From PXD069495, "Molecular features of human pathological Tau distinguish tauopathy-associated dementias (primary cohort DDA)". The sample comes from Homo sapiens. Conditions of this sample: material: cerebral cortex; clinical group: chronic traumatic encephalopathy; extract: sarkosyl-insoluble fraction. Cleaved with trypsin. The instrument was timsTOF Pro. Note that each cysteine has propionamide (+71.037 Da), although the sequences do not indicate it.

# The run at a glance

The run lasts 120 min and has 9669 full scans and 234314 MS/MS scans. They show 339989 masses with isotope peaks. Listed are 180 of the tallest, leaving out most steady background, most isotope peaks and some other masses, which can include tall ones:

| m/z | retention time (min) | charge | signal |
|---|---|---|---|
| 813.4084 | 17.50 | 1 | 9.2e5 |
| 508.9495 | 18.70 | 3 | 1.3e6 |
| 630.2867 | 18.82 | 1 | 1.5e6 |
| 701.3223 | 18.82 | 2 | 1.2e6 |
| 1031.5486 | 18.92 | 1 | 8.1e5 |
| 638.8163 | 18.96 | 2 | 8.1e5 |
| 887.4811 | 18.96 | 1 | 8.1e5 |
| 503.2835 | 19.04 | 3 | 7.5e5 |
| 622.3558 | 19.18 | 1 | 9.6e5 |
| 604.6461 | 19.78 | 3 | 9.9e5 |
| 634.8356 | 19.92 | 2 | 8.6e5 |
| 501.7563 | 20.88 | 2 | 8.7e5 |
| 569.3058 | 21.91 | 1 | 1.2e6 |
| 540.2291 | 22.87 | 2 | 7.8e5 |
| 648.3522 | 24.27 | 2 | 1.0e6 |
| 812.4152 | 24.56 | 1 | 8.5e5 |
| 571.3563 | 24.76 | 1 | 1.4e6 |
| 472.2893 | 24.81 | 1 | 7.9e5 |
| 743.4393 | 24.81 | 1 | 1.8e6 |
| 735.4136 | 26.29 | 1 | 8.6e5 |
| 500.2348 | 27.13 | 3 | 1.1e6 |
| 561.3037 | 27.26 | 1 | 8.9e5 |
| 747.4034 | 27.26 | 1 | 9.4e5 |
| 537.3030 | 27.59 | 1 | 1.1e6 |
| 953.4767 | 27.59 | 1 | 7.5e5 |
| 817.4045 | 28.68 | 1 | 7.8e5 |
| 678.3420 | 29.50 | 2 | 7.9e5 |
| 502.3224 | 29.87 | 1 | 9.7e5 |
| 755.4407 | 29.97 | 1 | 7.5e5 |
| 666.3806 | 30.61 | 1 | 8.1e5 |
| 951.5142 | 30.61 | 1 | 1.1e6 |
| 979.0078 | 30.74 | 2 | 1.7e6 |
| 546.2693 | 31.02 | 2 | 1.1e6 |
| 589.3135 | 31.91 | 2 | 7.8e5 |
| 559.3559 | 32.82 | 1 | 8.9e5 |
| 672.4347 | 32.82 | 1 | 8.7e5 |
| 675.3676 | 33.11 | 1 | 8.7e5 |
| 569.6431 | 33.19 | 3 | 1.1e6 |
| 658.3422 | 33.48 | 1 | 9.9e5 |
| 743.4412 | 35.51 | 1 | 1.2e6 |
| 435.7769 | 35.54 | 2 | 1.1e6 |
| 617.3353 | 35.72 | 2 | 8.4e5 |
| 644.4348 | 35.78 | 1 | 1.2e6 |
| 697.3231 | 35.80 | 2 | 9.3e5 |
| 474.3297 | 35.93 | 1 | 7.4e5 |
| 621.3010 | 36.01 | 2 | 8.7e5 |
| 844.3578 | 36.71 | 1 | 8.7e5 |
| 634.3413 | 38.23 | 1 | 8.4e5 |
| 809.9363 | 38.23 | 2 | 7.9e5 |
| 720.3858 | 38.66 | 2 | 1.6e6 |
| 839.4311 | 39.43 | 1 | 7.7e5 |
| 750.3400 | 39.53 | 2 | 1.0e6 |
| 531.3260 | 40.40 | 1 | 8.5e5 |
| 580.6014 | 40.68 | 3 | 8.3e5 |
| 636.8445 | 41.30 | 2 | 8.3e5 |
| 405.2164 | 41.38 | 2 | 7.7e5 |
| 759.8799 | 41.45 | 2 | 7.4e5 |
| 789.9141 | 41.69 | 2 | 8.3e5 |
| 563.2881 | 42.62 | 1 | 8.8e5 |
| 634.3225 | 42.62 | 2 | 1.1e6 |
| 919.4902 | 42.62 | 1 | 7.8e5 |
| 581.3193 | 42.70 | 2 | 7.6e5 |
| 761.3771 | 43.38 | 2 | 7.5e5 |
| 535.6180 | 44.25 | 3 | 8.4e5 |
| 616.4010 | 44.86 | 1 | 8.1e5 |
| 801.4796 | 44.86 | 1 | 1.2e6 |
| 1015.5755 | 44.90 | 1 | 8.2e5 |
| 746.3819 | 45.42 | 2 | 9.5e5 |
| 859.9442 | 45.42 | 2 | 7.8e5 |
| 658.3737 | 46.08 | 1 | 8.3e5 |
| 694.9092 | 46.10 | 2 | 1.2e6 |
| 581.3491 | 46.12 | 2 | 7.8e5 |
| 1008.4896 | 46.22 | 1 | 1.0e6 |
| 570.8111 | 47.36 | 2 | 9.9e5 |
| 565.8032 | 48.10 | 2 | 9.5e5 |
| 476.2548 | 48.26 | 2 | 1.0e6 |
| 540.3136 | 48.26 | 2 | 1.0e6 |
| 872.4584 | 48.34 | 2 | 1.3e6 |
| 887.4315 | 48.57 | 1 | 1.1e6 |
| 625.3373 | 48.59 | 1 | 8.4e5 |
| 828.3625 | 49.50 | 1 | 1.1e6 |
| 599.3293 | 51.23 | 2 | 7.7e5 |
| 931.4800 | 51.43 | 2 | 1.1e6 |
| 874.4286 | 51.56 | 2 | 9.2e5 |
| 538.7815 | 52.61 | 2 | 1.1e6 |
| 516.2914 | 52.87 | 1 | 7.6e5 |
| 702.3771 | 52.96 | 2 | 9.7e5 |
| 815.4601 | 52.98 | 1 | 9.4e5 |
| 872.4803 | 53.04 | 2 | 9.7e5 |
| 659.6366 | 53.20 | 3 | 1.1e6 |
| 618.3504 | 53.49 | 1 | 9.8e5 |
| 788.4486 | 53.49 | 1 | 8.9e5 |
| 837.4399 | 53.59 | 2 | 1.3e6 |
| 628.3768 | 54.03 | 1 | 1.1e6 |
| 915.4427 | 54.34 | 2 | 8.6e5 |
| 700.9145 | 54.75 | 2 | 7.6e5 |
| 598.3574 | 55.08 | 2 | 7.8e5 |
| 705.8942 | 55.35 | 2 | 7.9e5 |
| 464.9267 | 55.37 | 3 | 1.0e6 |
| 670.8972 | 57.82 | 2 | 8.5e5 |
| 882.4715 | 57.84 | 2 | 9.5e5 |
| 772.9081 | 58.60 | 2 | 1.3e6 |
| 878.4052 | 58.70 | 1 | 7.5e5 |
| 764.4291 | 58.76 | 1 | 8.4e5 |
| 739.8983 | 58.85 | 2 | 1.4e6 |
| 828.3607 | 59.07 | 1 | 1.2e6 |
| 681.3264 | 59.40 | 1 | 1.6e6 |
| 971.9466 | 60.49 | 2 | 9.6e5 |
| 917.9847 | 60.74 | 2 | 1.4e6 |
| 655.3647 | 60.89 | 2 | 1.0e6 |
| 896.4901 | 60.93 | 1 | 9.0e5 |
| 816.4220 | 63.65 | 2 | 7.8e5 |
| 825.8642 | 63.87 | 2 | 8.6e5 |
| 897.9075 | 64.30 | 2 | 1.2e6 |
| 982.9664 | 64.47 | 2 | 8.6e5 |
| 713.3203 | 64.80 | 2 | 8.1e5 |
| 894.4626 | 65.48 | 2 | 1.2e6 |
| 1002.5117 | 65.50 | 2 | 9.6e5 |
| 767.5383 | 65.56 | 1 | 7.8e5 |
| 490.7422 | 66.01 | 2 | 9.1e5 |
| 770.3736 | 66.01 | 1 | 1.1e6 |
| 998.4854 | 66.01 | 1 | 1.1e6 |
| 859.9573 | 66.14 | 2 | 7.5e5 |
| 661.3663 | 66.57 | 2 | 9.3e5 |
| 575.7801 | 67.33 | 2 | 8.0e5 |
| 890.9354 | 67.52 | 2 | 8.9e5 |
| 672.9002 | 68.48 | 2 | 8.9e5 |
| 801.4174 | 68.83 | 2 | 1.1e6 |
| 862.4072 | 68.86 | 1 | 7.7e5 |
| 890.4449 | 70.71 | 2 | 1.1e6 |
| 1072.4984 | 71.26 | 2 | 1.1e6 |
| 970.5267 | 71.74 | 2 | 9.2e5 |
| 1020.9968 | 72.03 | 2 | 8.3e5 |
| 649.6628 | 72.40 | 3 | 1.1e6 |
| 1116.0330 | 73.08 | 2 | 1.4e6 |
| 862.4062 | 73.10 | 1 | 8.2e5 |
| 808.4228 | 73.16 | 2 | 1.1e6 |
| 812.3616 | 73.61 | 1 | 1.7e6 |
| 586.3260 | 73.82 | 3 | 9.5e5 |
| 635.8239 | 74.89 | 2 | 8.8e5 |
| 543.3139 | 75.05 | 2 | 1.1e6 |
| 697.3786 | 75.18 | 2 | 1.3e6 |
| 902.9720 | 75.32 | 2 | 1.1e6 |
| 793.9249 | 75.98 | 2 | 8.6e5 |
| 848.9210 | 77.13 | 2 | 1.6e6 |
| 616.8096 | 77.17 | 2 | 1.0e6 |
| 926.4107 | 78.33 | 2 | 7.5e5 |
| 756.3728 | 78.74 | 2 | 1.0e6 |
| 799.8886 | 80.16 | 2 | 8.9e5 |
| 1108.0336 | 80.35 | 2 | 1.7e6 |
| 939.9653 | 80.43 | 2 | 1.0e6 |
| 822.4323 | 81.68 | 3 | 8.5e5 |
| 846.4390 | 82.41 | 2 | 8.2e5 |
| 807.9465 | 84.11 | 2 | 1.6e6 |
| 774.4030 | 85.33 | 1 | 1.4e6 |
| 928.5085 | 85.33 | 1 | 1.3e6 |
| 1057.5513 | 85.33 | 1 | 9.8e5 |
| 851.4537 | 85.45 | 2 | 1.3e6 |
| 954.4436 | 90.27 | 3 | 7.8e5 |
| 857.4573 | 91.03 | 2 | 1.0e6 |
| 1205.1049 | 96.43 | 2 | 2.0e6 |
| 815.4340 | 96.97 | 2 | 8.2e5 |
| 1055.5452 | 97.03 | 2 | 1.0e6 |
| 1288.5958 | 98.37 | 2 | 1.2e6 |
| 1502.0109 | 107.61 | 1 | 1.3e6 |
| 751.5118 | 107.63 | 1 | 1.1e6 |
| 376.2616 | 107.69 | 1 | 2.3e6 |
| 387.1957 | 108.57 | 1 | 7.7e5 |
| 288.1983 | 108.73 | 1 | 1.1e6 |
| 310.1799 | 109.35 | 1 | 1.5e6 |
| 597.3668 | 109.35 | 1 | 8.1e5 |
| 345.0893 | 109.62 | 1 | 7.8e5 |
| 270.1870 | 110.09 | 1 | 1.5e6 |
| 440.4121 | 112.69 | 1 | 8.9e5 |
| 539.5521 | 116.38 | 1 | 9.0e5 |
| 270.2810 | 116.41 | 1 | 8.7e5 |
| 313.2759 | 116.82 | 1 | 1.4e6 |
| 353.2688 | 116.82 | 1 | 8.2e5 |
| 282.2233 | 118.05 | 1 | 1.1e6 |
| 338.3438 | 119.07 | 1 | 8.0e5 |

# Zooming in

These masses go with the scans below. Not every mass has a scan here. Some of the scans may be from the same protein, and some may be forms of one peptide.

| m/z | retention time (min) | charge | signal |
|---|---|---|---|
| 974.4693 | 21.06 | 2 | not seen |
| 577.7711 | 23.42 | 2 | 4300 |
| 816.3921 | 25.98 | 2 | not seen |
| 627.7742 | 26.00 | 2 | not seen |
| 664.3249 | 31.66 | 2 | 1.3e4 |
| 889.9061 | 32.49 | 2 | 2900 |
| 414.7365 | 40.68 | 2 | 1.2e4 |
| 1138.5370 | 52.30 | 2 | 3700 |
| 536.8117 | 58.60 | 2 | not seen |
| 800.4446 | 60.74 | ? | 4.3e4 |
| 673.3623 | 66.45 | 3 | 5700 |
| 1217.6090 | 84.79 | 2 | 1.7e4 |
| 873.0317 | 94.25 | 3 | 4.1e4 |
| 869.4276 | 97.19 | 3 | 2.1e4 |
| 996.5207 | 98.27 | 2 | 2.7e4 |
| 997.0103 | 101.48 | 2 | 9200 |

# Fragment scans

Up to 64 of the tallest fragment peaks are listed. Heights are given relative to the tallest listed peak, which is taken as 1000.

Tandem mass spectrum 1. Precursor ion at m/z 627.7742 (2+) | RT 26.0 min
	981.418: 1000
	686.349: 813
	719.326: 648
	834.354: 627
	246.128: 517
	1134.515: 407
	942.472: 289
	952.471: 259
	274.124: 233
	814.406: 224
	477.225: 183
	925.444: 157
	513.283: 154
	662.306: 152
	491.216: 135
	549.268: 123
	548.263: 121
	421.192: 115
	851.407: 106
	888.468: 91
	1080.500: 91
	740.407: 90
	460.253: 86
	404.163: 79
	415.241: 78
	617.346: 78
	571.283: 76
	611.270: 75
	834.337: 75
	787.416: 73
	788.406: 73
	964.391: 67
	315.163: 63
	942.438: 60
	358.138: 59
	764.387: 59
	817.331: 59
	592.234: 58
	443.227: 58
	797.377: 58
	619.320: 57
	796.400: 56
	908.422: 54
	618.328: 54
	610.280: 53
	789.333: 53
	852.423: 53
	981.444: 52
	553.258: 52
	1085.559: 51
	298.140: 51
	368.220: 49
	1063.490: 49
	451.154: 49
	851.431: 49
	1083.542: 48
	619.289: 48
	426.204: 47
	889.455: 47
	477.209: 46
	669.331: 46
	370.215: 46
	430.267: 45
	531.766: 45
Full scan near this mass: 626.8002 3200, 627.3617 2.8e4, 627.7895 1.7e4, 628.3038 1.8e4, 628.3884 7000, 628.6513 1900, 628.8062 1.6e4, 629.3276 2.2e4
Candidates, best first:
1. CVFN(+0.98)GNAGACR, probability 99%
Annotation: 981.418 -> y9; 719.326 -> y7; 834.354 -> y8; 246.128 -> a2; 274.124 -> b2; 477.225 -> y4; 662.306 -> y6; 491.216 -> y9^2+; 548.263 -> y5; 421.192 -> b3; 1080.500 -> y10; 964.391 -> y9-17; 358.138 -> internal N(+0.98)GNA; 817.331 -> b8-18

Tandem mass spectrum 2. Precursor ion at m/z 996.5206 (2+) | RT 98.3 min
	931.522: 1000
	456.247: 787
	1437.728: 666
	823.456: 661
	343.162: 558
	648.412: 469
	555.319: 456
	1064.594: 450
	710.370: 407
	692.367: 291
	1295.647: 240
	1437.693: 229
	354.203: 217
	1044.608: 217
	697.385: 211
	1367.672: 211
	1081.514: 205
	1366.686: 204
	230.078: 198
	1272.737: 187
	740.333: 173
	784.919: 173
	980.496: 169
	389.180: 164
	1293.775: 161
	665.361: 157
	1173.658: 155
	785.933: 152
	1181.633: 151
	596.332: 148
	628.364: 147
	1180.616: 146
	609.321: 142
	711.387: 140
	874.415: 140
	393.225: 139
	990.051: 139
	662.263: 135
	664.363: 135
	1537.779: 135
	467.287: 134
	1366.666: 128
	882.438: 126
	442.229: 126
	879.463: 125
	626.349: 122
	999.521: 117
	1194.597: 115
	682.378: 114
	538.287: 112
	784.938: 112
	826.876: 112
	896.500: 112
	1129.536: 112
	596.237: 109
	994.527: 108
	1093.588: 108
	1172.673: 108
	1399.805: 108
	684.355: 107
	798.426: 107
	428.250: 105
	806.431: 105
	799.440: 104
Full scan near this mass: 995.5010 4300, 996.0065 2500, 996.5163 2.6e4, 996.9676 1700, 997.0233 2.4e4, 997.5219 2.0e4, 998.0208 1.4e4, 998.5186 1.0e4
Candidates, best first:
1. NDLLVAADSITNTMSSLVK, probability 99%
Annotation: 456.247 -> b4; 1437.728 -> y14; 343.162 -> b3; 555.319 -> b5; 710.370 -> y14-18^2+; 1295.647 -> y12; 697.385 -> b7; 1366.686 -> y13; 230.078 -> b2; 980.496 -> y9; 1180.616 -> y11; 609.321 -> b6-17; 664.363 -> y6; 879.463 -> y8; 626.349 -> b6; 538.287 -> b5-17; 994.527 -> b10-18; 1093.588 -> y10; 428.250 -> a4

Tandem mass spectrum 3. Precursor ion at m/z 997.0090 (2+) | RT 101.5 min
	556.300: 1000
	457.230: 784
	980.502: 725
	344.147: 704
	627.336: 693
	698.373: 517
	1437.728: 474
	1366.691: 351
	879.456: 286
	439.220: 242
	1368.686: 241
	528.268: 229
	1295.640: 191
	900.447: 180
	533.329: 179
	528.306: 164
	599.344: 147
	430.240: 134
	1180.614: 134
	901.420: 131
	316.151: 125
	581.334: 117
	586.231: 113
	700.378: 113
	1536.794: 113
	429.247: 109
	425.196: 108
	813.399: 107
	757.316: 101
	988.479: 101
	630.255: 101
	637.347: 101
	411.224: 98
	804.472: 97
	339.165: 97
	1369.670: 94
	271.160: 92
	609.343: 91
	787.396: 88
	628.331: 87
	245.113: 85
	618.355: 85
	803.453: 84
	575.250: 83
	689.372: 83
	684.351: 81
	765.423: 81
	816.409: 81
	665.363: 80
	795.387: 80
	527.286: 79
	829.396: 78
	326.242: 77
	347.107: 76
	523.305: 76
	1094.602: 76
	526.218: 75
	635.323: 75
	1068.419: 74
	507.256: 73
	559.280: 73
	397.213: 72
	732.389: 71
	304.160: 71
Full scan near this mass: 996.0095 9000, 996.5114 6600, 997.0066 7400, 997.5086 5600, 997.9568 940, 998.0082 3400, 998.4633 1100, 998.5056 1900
Compared with scan 2, the neutral mass is about 0.98 Da heavier. The peaks in common include that scan's y8, y9, y11, y12, y13 and y14. Shifted by that mass: that scan's b3 to 344.147, b4 to 457.230, b5 to 556.300, b6 to 627.336, b7 to 698.373.
Candidates, best first:
1. N(+0.98)DLLVAADSITNTMSSLVK, probability 98%
Annotation: 556.300 -> b5; 457.230 -> b4; 980.502 -> y9; 344.147 -> b3; 627.336 -> b6; 698.373 -> b7; 1437.728 -> y14; 1366.691 -> y13; 879.456 -> y8; 439.220 -> b4-18; 1295.640 -> y12; 533.329 -> y5; 528.306 -> a5; 599.344 -> a6; 1180.614 -> y11; 316.151 -> a3; 1536.794 -> y15; 813.399 -> b8; 765.423 -> y7; 795.387 -> b8-18; 326.242 -> internal LLV

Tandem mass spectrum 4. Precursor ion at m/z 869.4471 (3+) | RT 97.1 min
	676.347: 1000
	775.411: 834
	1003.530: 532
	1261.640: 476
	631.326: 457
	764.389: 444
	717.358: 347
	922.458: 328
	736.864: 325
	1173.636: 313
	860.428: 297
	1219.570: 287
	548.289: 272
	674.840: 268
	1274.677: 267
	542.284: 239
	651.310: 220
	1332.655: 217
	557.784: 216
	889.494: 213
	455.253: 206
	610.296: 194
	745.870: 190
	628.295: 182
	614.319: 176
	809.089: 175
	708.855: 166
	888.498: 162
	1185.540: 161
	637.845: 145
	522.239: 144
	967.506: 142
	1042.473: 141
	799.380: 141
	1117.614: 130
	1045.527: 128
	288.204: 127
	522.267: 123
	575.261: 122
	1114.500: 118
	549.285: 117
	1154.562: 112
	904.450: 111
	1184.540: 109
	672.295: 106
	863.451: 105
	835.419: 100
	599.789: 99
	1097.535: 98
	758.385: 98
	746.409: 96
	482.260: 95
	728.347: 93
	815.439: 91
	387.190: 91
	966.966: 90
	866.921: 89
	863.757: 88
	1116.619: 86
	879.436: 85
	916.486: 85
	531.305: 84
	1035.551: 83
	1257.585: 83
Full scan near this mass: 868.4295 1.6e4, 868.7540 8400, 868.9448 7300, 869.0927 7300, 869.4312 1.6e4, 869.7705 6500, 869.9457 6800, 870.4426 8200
Candidates, best first:
1. LAMGPPPLGLGDAAGDGRGQTGQEKGR, probability 60%
Annotation: 775.411 -> y7; 1261.640 -> b14; 764.389 -> y24^3+; 708.855 -> y14^2+; 549.285 -> b6-18; 863.451 -> precursor-18^3+; 758.385 -> y7-17; 966.966 -> b21^2+; 863.757 -> precursor-17^3+

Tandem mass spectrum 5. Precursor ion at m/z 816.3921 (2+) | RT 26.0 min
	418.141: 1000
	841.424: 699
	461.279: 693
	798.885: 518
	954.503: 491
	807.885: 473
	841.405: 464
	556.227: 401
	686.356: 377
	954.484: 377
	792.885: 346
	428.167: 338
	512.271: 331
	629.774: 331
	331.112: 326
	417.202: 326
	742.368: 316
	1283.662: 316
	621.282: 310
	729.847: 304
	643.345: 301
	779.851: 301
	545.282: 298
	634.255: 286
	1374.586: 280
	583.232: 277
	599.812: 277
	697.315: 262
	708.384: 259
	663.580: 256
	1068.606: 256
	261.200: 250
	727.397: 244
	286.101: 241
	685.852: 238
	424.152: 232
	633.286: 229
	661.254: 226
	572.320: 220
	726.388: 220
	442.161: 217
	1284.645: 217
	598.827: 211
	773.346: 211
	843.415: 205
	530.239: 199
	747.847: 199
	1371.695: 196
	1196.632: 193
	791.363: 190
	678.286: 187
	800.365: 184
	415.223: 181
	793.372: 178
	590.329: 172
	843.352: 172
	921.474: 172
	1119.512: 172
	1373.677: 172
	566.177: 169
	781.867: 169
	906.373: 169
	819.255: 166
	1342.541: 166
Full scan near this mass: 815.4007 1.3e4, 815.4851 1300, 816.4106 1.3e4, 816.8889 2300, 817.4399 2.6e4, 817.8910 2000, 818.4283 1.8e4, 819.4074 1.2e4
Candidates, best first:
1. CSSSELIDHQSNLK, probability 99%
Annotation: 418.141 -> b4-18; 841.424 -> y7; 461.279 -> y4; 954.503 -> y8; 807.885 -> precursor-17^2+; 686.356 -> y12^2+ isotope; 629.774 -> b11^2+; 331.112 -> b3-18; 417.202 -> internal SSEL; 1283.662 -> y11; 708.384 -> y6-18; 685.852 -> y12^2+; 726.388 -> y6; 598.827 -> y10^2+; 773.346 -> b7-18; 1196.632 -> y10; 791.363 -> b7; 678.286 -> b6; 906.373 -> b8

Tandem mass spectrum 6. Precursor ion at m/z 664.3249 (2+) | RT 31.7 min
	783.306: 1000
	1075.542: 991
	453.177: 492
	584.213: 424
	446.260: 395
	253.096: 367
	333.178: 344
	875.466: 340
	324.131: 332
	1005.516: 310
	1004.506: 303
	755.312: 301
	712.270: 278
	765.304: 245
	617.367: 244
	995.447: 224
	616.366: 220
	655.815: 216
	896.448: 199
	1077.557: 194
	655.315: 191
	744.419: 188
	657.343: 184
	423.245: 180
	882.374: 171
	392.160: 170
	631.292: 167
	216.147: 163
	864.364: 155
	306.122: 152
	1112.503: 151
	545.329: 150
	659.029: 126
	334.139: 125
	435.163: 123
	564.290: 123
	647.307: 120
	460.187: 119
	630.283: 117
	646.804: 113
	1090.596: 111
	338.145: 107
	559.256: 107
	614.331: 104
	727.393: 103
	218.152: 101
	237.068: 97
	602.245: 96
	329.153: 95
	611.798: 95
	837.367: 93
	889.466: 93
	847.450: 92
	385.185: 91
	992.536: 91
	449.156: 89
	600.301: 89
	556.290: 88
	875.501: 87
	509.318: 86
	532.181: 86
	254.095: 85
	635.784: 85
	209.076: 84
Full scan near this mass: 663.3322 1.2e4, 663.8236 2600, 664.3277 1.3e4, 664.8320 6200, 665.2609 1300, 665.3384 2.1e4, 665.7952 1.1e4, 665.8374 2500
Candidates, best first:
1. DHAEMQAVIDAK, probability 99%
Annotation: 783.306 -> b7; 1075.542 -> y10; 453.177 -> b4; 584.213 -> b5; 446.260 -> y4; 253.096 -> b2; 333.178 -> y3; 875.466 -> y8; 324.131 -> b3; 1005.516 -> y9 isotope; 1004.506 -> y9; 755.312 -> a7; 712.270 -> b6; 765.304 -> b7-18; 995.447 -> b9; 616.366 -> y6; 655.815 -> precursor-17^2+; 655.315 -> precursor-18^2+; 744.419 -> y7; 882.374 -> b8; 392.160 -> b7^2+; 864.364 -> b8-18; 306.122 -> b3-18; 545.329 -> y5; 435.163 -> b4-18; 460.187 -> internal AEMQ; 338.145 -> internal HAE; 727.393 -> y7-17; 218.152 -> y2

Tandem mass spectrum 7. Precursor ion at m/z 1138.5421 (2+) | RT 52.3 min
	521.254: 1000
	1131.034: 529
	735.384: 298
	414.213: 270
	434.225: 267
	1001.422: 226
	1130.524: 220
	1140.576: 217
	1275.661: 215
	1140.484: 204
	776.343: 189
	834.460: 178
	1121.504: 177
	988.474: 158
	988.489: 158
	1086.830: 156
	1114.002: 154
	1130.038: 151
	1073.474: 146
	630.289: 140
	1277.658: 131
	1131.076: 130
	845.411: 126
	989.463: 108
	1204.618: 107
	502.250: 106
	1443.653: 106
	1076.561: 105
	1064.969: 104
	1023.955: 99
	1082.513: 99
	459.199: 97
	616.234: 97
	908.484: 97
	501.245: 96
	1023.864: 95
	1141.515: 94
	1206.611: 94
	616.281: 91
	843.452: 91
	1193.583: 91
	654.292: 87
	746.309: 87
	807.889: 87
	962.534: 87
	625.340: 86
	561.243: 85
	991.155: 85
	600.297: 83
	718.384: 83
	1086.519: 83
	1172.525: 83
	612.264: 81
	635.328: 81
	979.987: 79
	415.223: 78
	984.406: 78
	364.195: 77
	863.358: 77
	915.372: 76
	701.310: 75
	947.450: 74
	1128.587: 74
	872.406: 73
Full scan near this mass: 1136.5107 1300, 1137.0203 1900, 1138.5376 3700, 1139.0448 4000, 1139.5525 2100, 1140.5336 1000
Candidates, best first:
1. NWISENQEAQNQVTISASEK, probability 99%
Annotation: 521.254 -> y5; 735.384 -> y7; 414.213 -> b3; 434.225 -> y4; 1001.422 -> b8; 1275.661 -> y12; 834.460 -> y8; 988.489 -> y18^2+; 1130.038 -> precursor-17^2+; 630.289 -> b5; 1204.618 -> y11; 1076.561 -> y10; 501.245 -> b4; 962.534 -> y9; 979.987 -> y18-17^2+; 984.406 -> b8-17; 872.406 -> b7

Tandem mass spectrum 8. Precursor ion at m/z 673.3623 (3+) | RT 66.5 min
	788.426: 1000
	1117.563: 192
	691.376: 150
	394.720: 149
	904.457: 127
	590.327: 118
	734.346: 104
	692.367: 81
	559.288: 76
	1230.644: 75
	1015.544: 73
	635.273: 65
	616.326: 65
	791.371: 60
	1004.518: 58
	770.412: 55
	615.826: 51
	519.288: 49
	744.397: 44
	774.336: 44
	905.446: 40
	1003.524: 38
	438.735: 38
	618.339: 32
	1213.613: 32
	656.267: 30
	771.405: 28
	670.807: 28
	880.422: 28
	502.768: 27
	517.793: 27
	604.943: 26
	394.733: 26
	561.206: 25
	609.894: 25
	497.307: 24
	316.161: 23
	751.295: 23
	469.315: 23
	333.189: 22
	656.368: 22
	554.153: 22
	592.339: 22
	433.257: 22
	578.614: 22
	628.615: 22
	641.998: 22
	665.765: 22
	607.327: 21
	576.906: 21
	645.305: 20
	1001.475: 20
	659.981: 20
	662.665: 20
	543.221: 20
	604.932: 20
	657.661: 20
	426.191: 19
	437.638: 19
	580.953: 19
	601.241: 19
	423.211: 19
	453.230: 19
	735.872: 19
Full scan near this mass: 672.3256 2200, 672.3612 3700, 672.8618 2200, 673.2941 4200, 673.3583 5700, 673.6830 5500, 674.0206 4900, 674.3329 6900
Candidates, best first:
1. DKNNYVGLVNIPTASVTGR, probability 99%
Annotation: 788.426 -> y8; 1117.563 -> b10; 691.376 -> y7; 394.720 -> y8^2+; 904.457 -> b8; 590.327 -> y6; 734.346 -> b6; 559.288 -> b10^2+; 1230.644 -> b11; 1015.544 -> y10; 635.273 -> b5; 616.326 -> b11^2+ isotope; 791.371 -> b7; 770.412 -> y8-18; 615.826 -> b11^2+; 519.288 -> y5; 774.336 -> b7-17; 1003.524 -> b9; 1213.613 -> b11-17; 771.405 -> y8-17; 316.161 -> y3-17; 333.189 -> y3

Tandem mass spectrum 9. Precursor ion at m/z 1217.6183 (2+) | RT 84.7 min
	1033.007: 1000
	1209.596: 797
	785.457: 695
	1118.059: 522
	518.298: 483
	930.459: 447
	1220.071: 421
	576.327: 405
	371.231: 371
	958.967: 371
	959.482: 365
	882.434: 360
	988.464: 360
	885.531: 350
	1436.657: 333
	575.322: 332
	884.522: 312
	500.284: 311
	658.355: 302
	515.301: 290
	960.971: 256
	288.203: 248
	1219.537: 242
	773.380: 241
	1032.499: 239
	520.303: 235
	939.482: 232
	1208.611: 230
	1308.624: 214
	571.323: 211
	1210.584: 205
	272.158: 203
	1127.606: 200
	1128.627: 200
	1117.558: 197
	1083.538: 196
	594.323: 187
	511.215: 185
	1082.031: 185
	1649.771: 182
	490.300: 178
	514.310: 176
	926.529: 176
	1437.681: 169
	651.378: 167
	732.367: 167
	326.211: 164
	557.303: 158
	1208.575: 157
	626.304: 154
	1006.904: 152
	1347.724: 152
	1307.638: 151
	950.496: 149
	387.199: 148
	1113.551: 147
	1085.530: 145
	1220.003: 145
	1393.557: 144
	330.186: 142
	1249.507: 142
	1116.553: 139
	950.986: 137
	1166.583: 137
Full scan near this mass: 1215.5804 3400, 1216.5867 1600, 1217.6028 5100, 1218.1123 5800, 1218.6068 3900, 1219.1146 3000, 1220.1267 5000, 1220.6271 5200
Candidates, best first:
1. SIAVFGPIVNEGYVNTDSGPELR, probability 99%
Annotation: 785.457 -> b8; 518.298 -> b5; 930.459 -> y17^2+; 371.231 -> b4; 958.967 -> y18^2+; 988.464 -> y9; 885.531 -> b9 isotope; 1436.657 -> y13; 575.322 -> b6; 884.522 -> b9; 500.284 -> b5-18; 658.355 -> y6; 288.203 -> y2; 773.380 -> y7; 1032.499 -> y19^2+; 1208.611 -> precursor-18^2+; 571.323 -> y5; 272.158 -> b3; 1127.606 -> b11; 1117.558 -> y21^2+; 1082.031 -> y20^2+; 1649.771 -> y15; 490.300 -> a5; 557.303 -> b6-18; 1307.638 -> y12

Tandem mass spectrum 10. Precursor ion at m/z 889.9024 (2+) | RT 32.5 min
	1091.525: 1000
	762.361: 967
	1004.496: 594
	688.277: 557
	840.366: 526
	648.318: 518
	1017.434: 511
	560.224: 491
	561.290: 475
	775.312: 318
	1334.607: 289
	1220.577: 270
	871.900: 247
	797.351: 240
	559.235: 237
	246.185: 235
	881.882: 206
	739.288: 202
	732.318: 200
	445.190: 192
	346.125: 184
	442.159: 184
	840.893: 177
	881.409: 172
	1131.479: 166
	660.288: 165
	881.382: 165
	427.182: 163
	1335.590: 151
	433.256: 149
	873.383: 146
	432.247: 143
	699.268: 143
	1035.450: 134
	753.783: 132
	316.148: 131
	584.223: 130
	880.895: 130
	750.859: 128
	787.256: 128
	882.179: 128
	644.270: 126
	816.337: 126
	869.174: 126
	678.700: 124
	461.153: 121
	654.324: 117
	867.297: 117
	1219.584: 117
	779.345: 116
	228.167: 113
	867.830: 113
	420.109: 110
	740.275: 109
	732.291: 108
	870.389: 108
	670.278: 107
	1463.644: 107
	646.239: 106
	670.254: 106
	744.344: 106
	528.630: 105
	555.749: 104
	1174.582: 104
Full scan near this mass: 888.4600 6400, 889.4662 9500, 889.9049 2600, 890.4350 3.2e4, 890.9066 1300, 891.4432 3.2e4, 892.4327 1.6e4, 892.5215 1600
Candidates, best first:
1. VSEEDQSLENSEADVK, probability 99%
Annotation: 1091.525 -> y10; 762.361 -> y7; 1004.496 -> y9; 688.277 -> b6; 840.366 -> y15^2+; 648.318 -> y6; 1017.434 -> b9; 560.224 -> b5; 561.290 -> y5; 775.312 -> b7; 1334.607 -> y12; 246.185 -> y2; 881.882 -> precursor-17^2+ isotope; 732.318 -> y13^2+; 445.190 -> b4; 346.125 -> internal SEE; 1131.479 -> b10; 660.288 -> a6; 881.382 -> precursor-17^2+; 427.182 -> b4-18; 873.383 -> y8-18; 432.247 -> y4; 316.148 -> b3; 880.895 -> precursor-18^2+; 461.153 -> internal SEED; 1219.584 -> y11; 870.389 -> b8-18; 670.278 -> b6-18; 1463.644 -> y13; 744.344 -> y7-18

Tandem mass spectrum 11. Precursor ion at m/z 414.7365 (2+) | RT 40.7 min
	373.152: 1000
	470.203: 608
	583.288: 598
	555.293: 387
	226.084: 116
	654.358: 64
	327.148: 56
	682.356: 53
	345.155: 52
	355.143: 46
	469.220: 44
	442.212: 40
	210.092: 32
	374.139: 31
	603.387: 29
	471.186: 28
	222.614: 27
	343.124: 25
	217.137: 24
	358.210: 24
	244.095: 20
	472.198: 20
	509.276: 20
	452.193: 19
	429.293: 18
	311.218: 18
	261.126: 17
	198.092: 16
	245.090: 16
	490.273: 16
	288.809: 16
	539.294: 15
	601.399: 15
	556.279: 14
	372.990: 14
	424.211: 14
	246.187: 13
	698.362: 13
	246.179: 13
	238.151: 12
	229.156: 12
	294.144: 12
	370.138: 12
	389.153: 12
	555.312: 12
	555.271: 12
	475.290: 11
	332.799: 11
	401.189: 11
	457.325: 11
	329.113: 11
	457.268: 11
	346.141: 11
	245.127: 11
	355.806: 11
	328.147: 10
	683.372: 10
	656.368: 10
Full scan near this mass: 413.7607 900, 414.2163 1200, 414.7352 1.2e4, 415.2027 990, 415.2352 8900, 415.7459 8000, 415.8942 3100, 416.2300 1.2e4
Candidates, best first: no confident match

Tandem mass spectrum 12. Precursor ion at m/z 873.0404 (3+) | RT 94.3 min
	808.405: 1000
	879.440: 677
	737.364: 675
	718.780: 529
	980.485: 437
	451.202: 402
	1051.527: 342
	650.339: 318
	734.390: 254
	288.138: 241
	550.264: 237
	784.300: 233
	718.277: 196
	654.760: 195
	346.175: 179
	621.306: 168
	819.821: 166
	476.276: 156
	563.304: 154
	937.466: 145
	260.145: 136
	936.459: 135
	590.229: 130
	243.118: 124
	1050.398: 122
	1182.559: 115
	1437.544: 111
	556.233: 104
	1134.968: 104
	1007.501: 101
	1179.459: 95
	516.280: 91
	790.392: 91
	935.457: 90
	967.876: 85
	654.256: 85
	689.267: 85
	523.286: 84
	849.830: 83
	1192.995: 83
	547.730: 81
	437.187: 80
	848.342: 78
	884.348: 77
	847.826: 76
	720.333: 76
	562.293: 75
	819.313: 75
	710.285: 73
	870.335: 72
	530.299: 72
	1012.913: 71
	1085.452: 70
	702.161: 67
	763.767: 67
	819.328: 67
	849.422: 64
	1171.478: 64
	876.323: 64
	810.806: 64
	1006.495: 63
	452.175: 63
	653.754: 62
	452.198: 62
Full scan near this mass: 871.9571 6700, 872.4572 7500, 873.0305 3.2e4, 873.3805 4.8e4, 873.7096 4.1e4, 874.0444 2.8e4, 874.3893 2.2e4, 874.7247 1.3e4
Candidates, best first: no peptide assigned

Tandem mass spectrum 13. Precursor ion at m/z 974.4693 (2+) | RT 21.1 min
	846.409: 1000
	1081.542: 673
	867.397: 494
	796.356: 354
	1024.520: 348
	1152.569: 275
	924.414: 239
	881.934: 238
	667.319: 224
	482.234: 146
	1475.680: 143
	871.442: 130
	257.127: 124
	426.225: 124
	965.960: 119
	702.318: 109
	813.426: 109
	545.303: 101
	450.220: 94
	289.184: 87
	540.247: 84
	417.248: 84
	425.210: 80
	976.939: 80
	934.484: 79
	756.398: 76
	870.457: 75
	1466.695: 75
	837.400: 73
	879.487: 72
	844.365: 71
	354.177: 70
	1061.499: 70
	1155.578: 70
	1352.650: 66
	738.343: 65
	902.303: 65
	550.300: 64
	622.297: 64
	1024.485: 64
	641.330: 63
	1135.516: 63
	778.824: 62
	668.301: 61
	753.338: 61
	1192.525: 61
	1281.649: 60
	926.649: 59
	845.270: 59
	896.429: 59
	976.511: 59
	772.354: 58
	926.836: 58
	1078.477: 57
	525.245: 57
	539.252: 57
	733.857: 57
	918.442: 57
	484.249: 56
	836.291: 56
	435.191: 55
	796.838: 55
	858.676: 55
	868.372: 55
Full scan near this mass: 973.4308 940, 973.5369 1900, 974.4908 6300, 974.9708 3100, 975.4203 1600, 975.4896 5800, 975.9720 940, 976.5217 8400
Candidates, best first: no peptide assigned

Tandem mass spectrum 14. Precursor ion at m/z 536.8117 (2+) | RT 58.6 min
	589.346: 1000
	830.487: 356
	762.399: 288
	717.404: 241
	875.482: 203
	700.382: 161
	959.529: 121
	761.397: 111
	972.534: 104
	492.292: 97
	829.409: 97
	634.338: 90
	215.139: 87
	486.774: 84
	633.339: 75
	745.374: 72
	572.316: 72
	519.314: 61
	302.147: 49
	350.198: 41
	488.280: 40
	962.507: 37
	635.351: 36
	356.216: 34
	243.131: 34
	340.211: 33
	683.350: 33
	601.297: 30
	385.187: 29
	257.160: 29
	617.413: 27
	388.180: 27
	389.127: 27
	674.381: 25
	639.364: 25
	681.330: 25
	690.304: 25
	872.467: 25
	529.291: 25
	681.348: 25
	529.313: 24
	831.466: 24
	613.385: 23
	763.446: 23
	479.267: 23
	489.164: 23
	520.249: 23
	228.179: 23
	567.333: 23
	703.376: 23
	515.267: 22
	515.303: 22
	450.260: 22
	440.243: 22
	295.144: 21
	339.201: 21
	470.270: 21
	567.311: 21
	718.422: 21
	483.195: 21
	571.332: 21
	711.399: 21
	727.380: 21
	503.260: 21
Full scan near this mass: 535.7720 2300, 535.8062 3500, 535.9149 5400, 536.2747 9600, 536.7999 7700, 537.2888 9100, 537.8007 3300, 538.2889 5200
Candidates, best first:
1. LEIQPGFIR, probability 99%
Annotation: 589.346 -> y5; 830.487 -> y7; 717.404 -> y6; 700.382 -> y6-17; 959.529 -> y8; 492.292 -> y4; 215.139 -> a2; 572.316 -> y5-17; 302.147 -> internal PGF; 356.216 -> b3; 243.131 -> b2; 339.201 -> internal IQP

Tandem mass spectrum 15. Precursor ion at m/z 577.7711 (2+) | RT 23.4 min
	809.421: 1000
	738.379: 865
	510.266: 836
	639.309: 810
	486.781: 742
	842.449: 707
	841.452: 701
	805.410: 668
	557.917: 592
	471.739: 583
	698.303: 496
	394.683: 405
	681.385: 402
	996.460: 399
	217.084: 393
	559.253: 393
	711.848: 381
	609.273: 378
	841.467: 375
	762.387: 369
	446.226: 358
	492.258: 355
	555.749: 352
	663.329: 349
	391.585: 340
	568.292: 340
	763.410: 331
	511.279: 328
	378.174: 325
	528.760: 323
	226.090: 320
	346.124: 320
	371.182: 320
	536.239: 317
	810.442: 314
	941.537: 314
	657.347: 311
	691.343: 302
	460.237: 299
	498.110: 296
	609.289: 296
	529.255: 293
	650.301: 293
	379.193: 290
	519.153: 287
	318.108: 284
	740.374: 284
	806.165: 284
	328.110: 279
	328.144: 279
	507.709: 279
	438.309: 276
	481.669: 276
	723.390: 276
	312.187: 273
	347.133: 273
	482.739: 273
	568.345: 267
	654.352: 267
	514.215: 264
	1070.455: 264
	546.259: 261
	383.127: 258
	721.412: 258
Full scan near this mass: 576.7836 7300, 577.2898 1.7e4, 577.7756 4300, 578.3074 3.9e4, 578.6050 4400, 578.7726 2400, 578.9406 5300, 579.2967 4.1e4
Candidates, best first:
1. SEEAVEAYTR, probability 99%
Annotation: 809.421 -> y7; 738.379 -> y6; 510.266 -> y4; 639.309 -> y5; 698.303 -> b7-18; 217.084 -> b2; 492.258 -> y4-18; 346.124 -> b3; 328.110 -> b3-18

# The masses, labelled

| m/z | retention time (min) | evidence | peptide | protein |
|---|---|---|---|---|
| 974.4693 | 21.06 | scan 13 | not assigned | - |
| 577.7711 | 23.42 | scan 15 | SEEAVEAYTR | PEX5L |
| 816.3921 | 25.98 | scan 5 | CSSSELIDHQSNLK | RASAL2 |
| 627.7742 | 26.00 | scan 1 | CVFN(+0.98)GNAGACR | SYNGR3 |
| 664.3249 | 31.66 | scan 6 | DHAEMQAVIDAK | RASAL2 |
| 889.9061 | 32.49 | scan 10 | VSEEDQSLENSEADVK | ABCA2 |
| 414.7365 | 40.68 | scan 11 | not assigned | - |
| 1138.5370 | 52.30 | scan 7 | NWISENQEAQNQVTISASEK | PEX5L |
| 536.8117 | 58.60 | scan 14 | LEIQPGFIR | PEX5L |
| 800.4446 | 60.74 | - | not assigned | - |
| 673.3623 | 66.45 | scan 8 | DKNNYVGLVNIPTASVTGR | RASAL2 |
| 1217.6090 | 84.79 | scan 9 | SIAVFGPIVNEGYVNTDSGPELR | SYNGR3 |
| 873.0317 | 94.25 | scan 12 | not assigned | - |
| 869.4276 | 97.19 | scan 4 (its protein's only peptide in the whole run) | LAMGPPPLGLGDAAGDGRGQTGQEKGR (uncertain) | LINC00482, if the peptide is right (rests on one peptide) |
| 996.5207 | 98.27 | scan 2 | NDLLVAADSITNTMSSLVK | DTNA (or a close relative) |
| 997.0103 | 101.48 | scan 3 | N(+0.98)DLLVAADSITNTMSSLVK | DTNA (or a close relative) |

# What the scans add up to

- Scans 1 and 9: 2 peptides of Synaptogyrin-3 (SYNGR3, O43761). These scans cover residues 36-69 of its 229 residues.
- Scans 5, 6 and 8: 3 peptides of Ras GTPase-activating protein nGAP (RASAL2, Q9UJF2). These scans cover residues 242-260, 415-428 and 1067-1078 of its 1139 residues.
- Scans 7, 14 and 15: 3 peptides of PEX5-related protein (PEX5L, Q8IYB4). These scans cover residues 294-313, 524-533 and 535-543 of its 626 residues.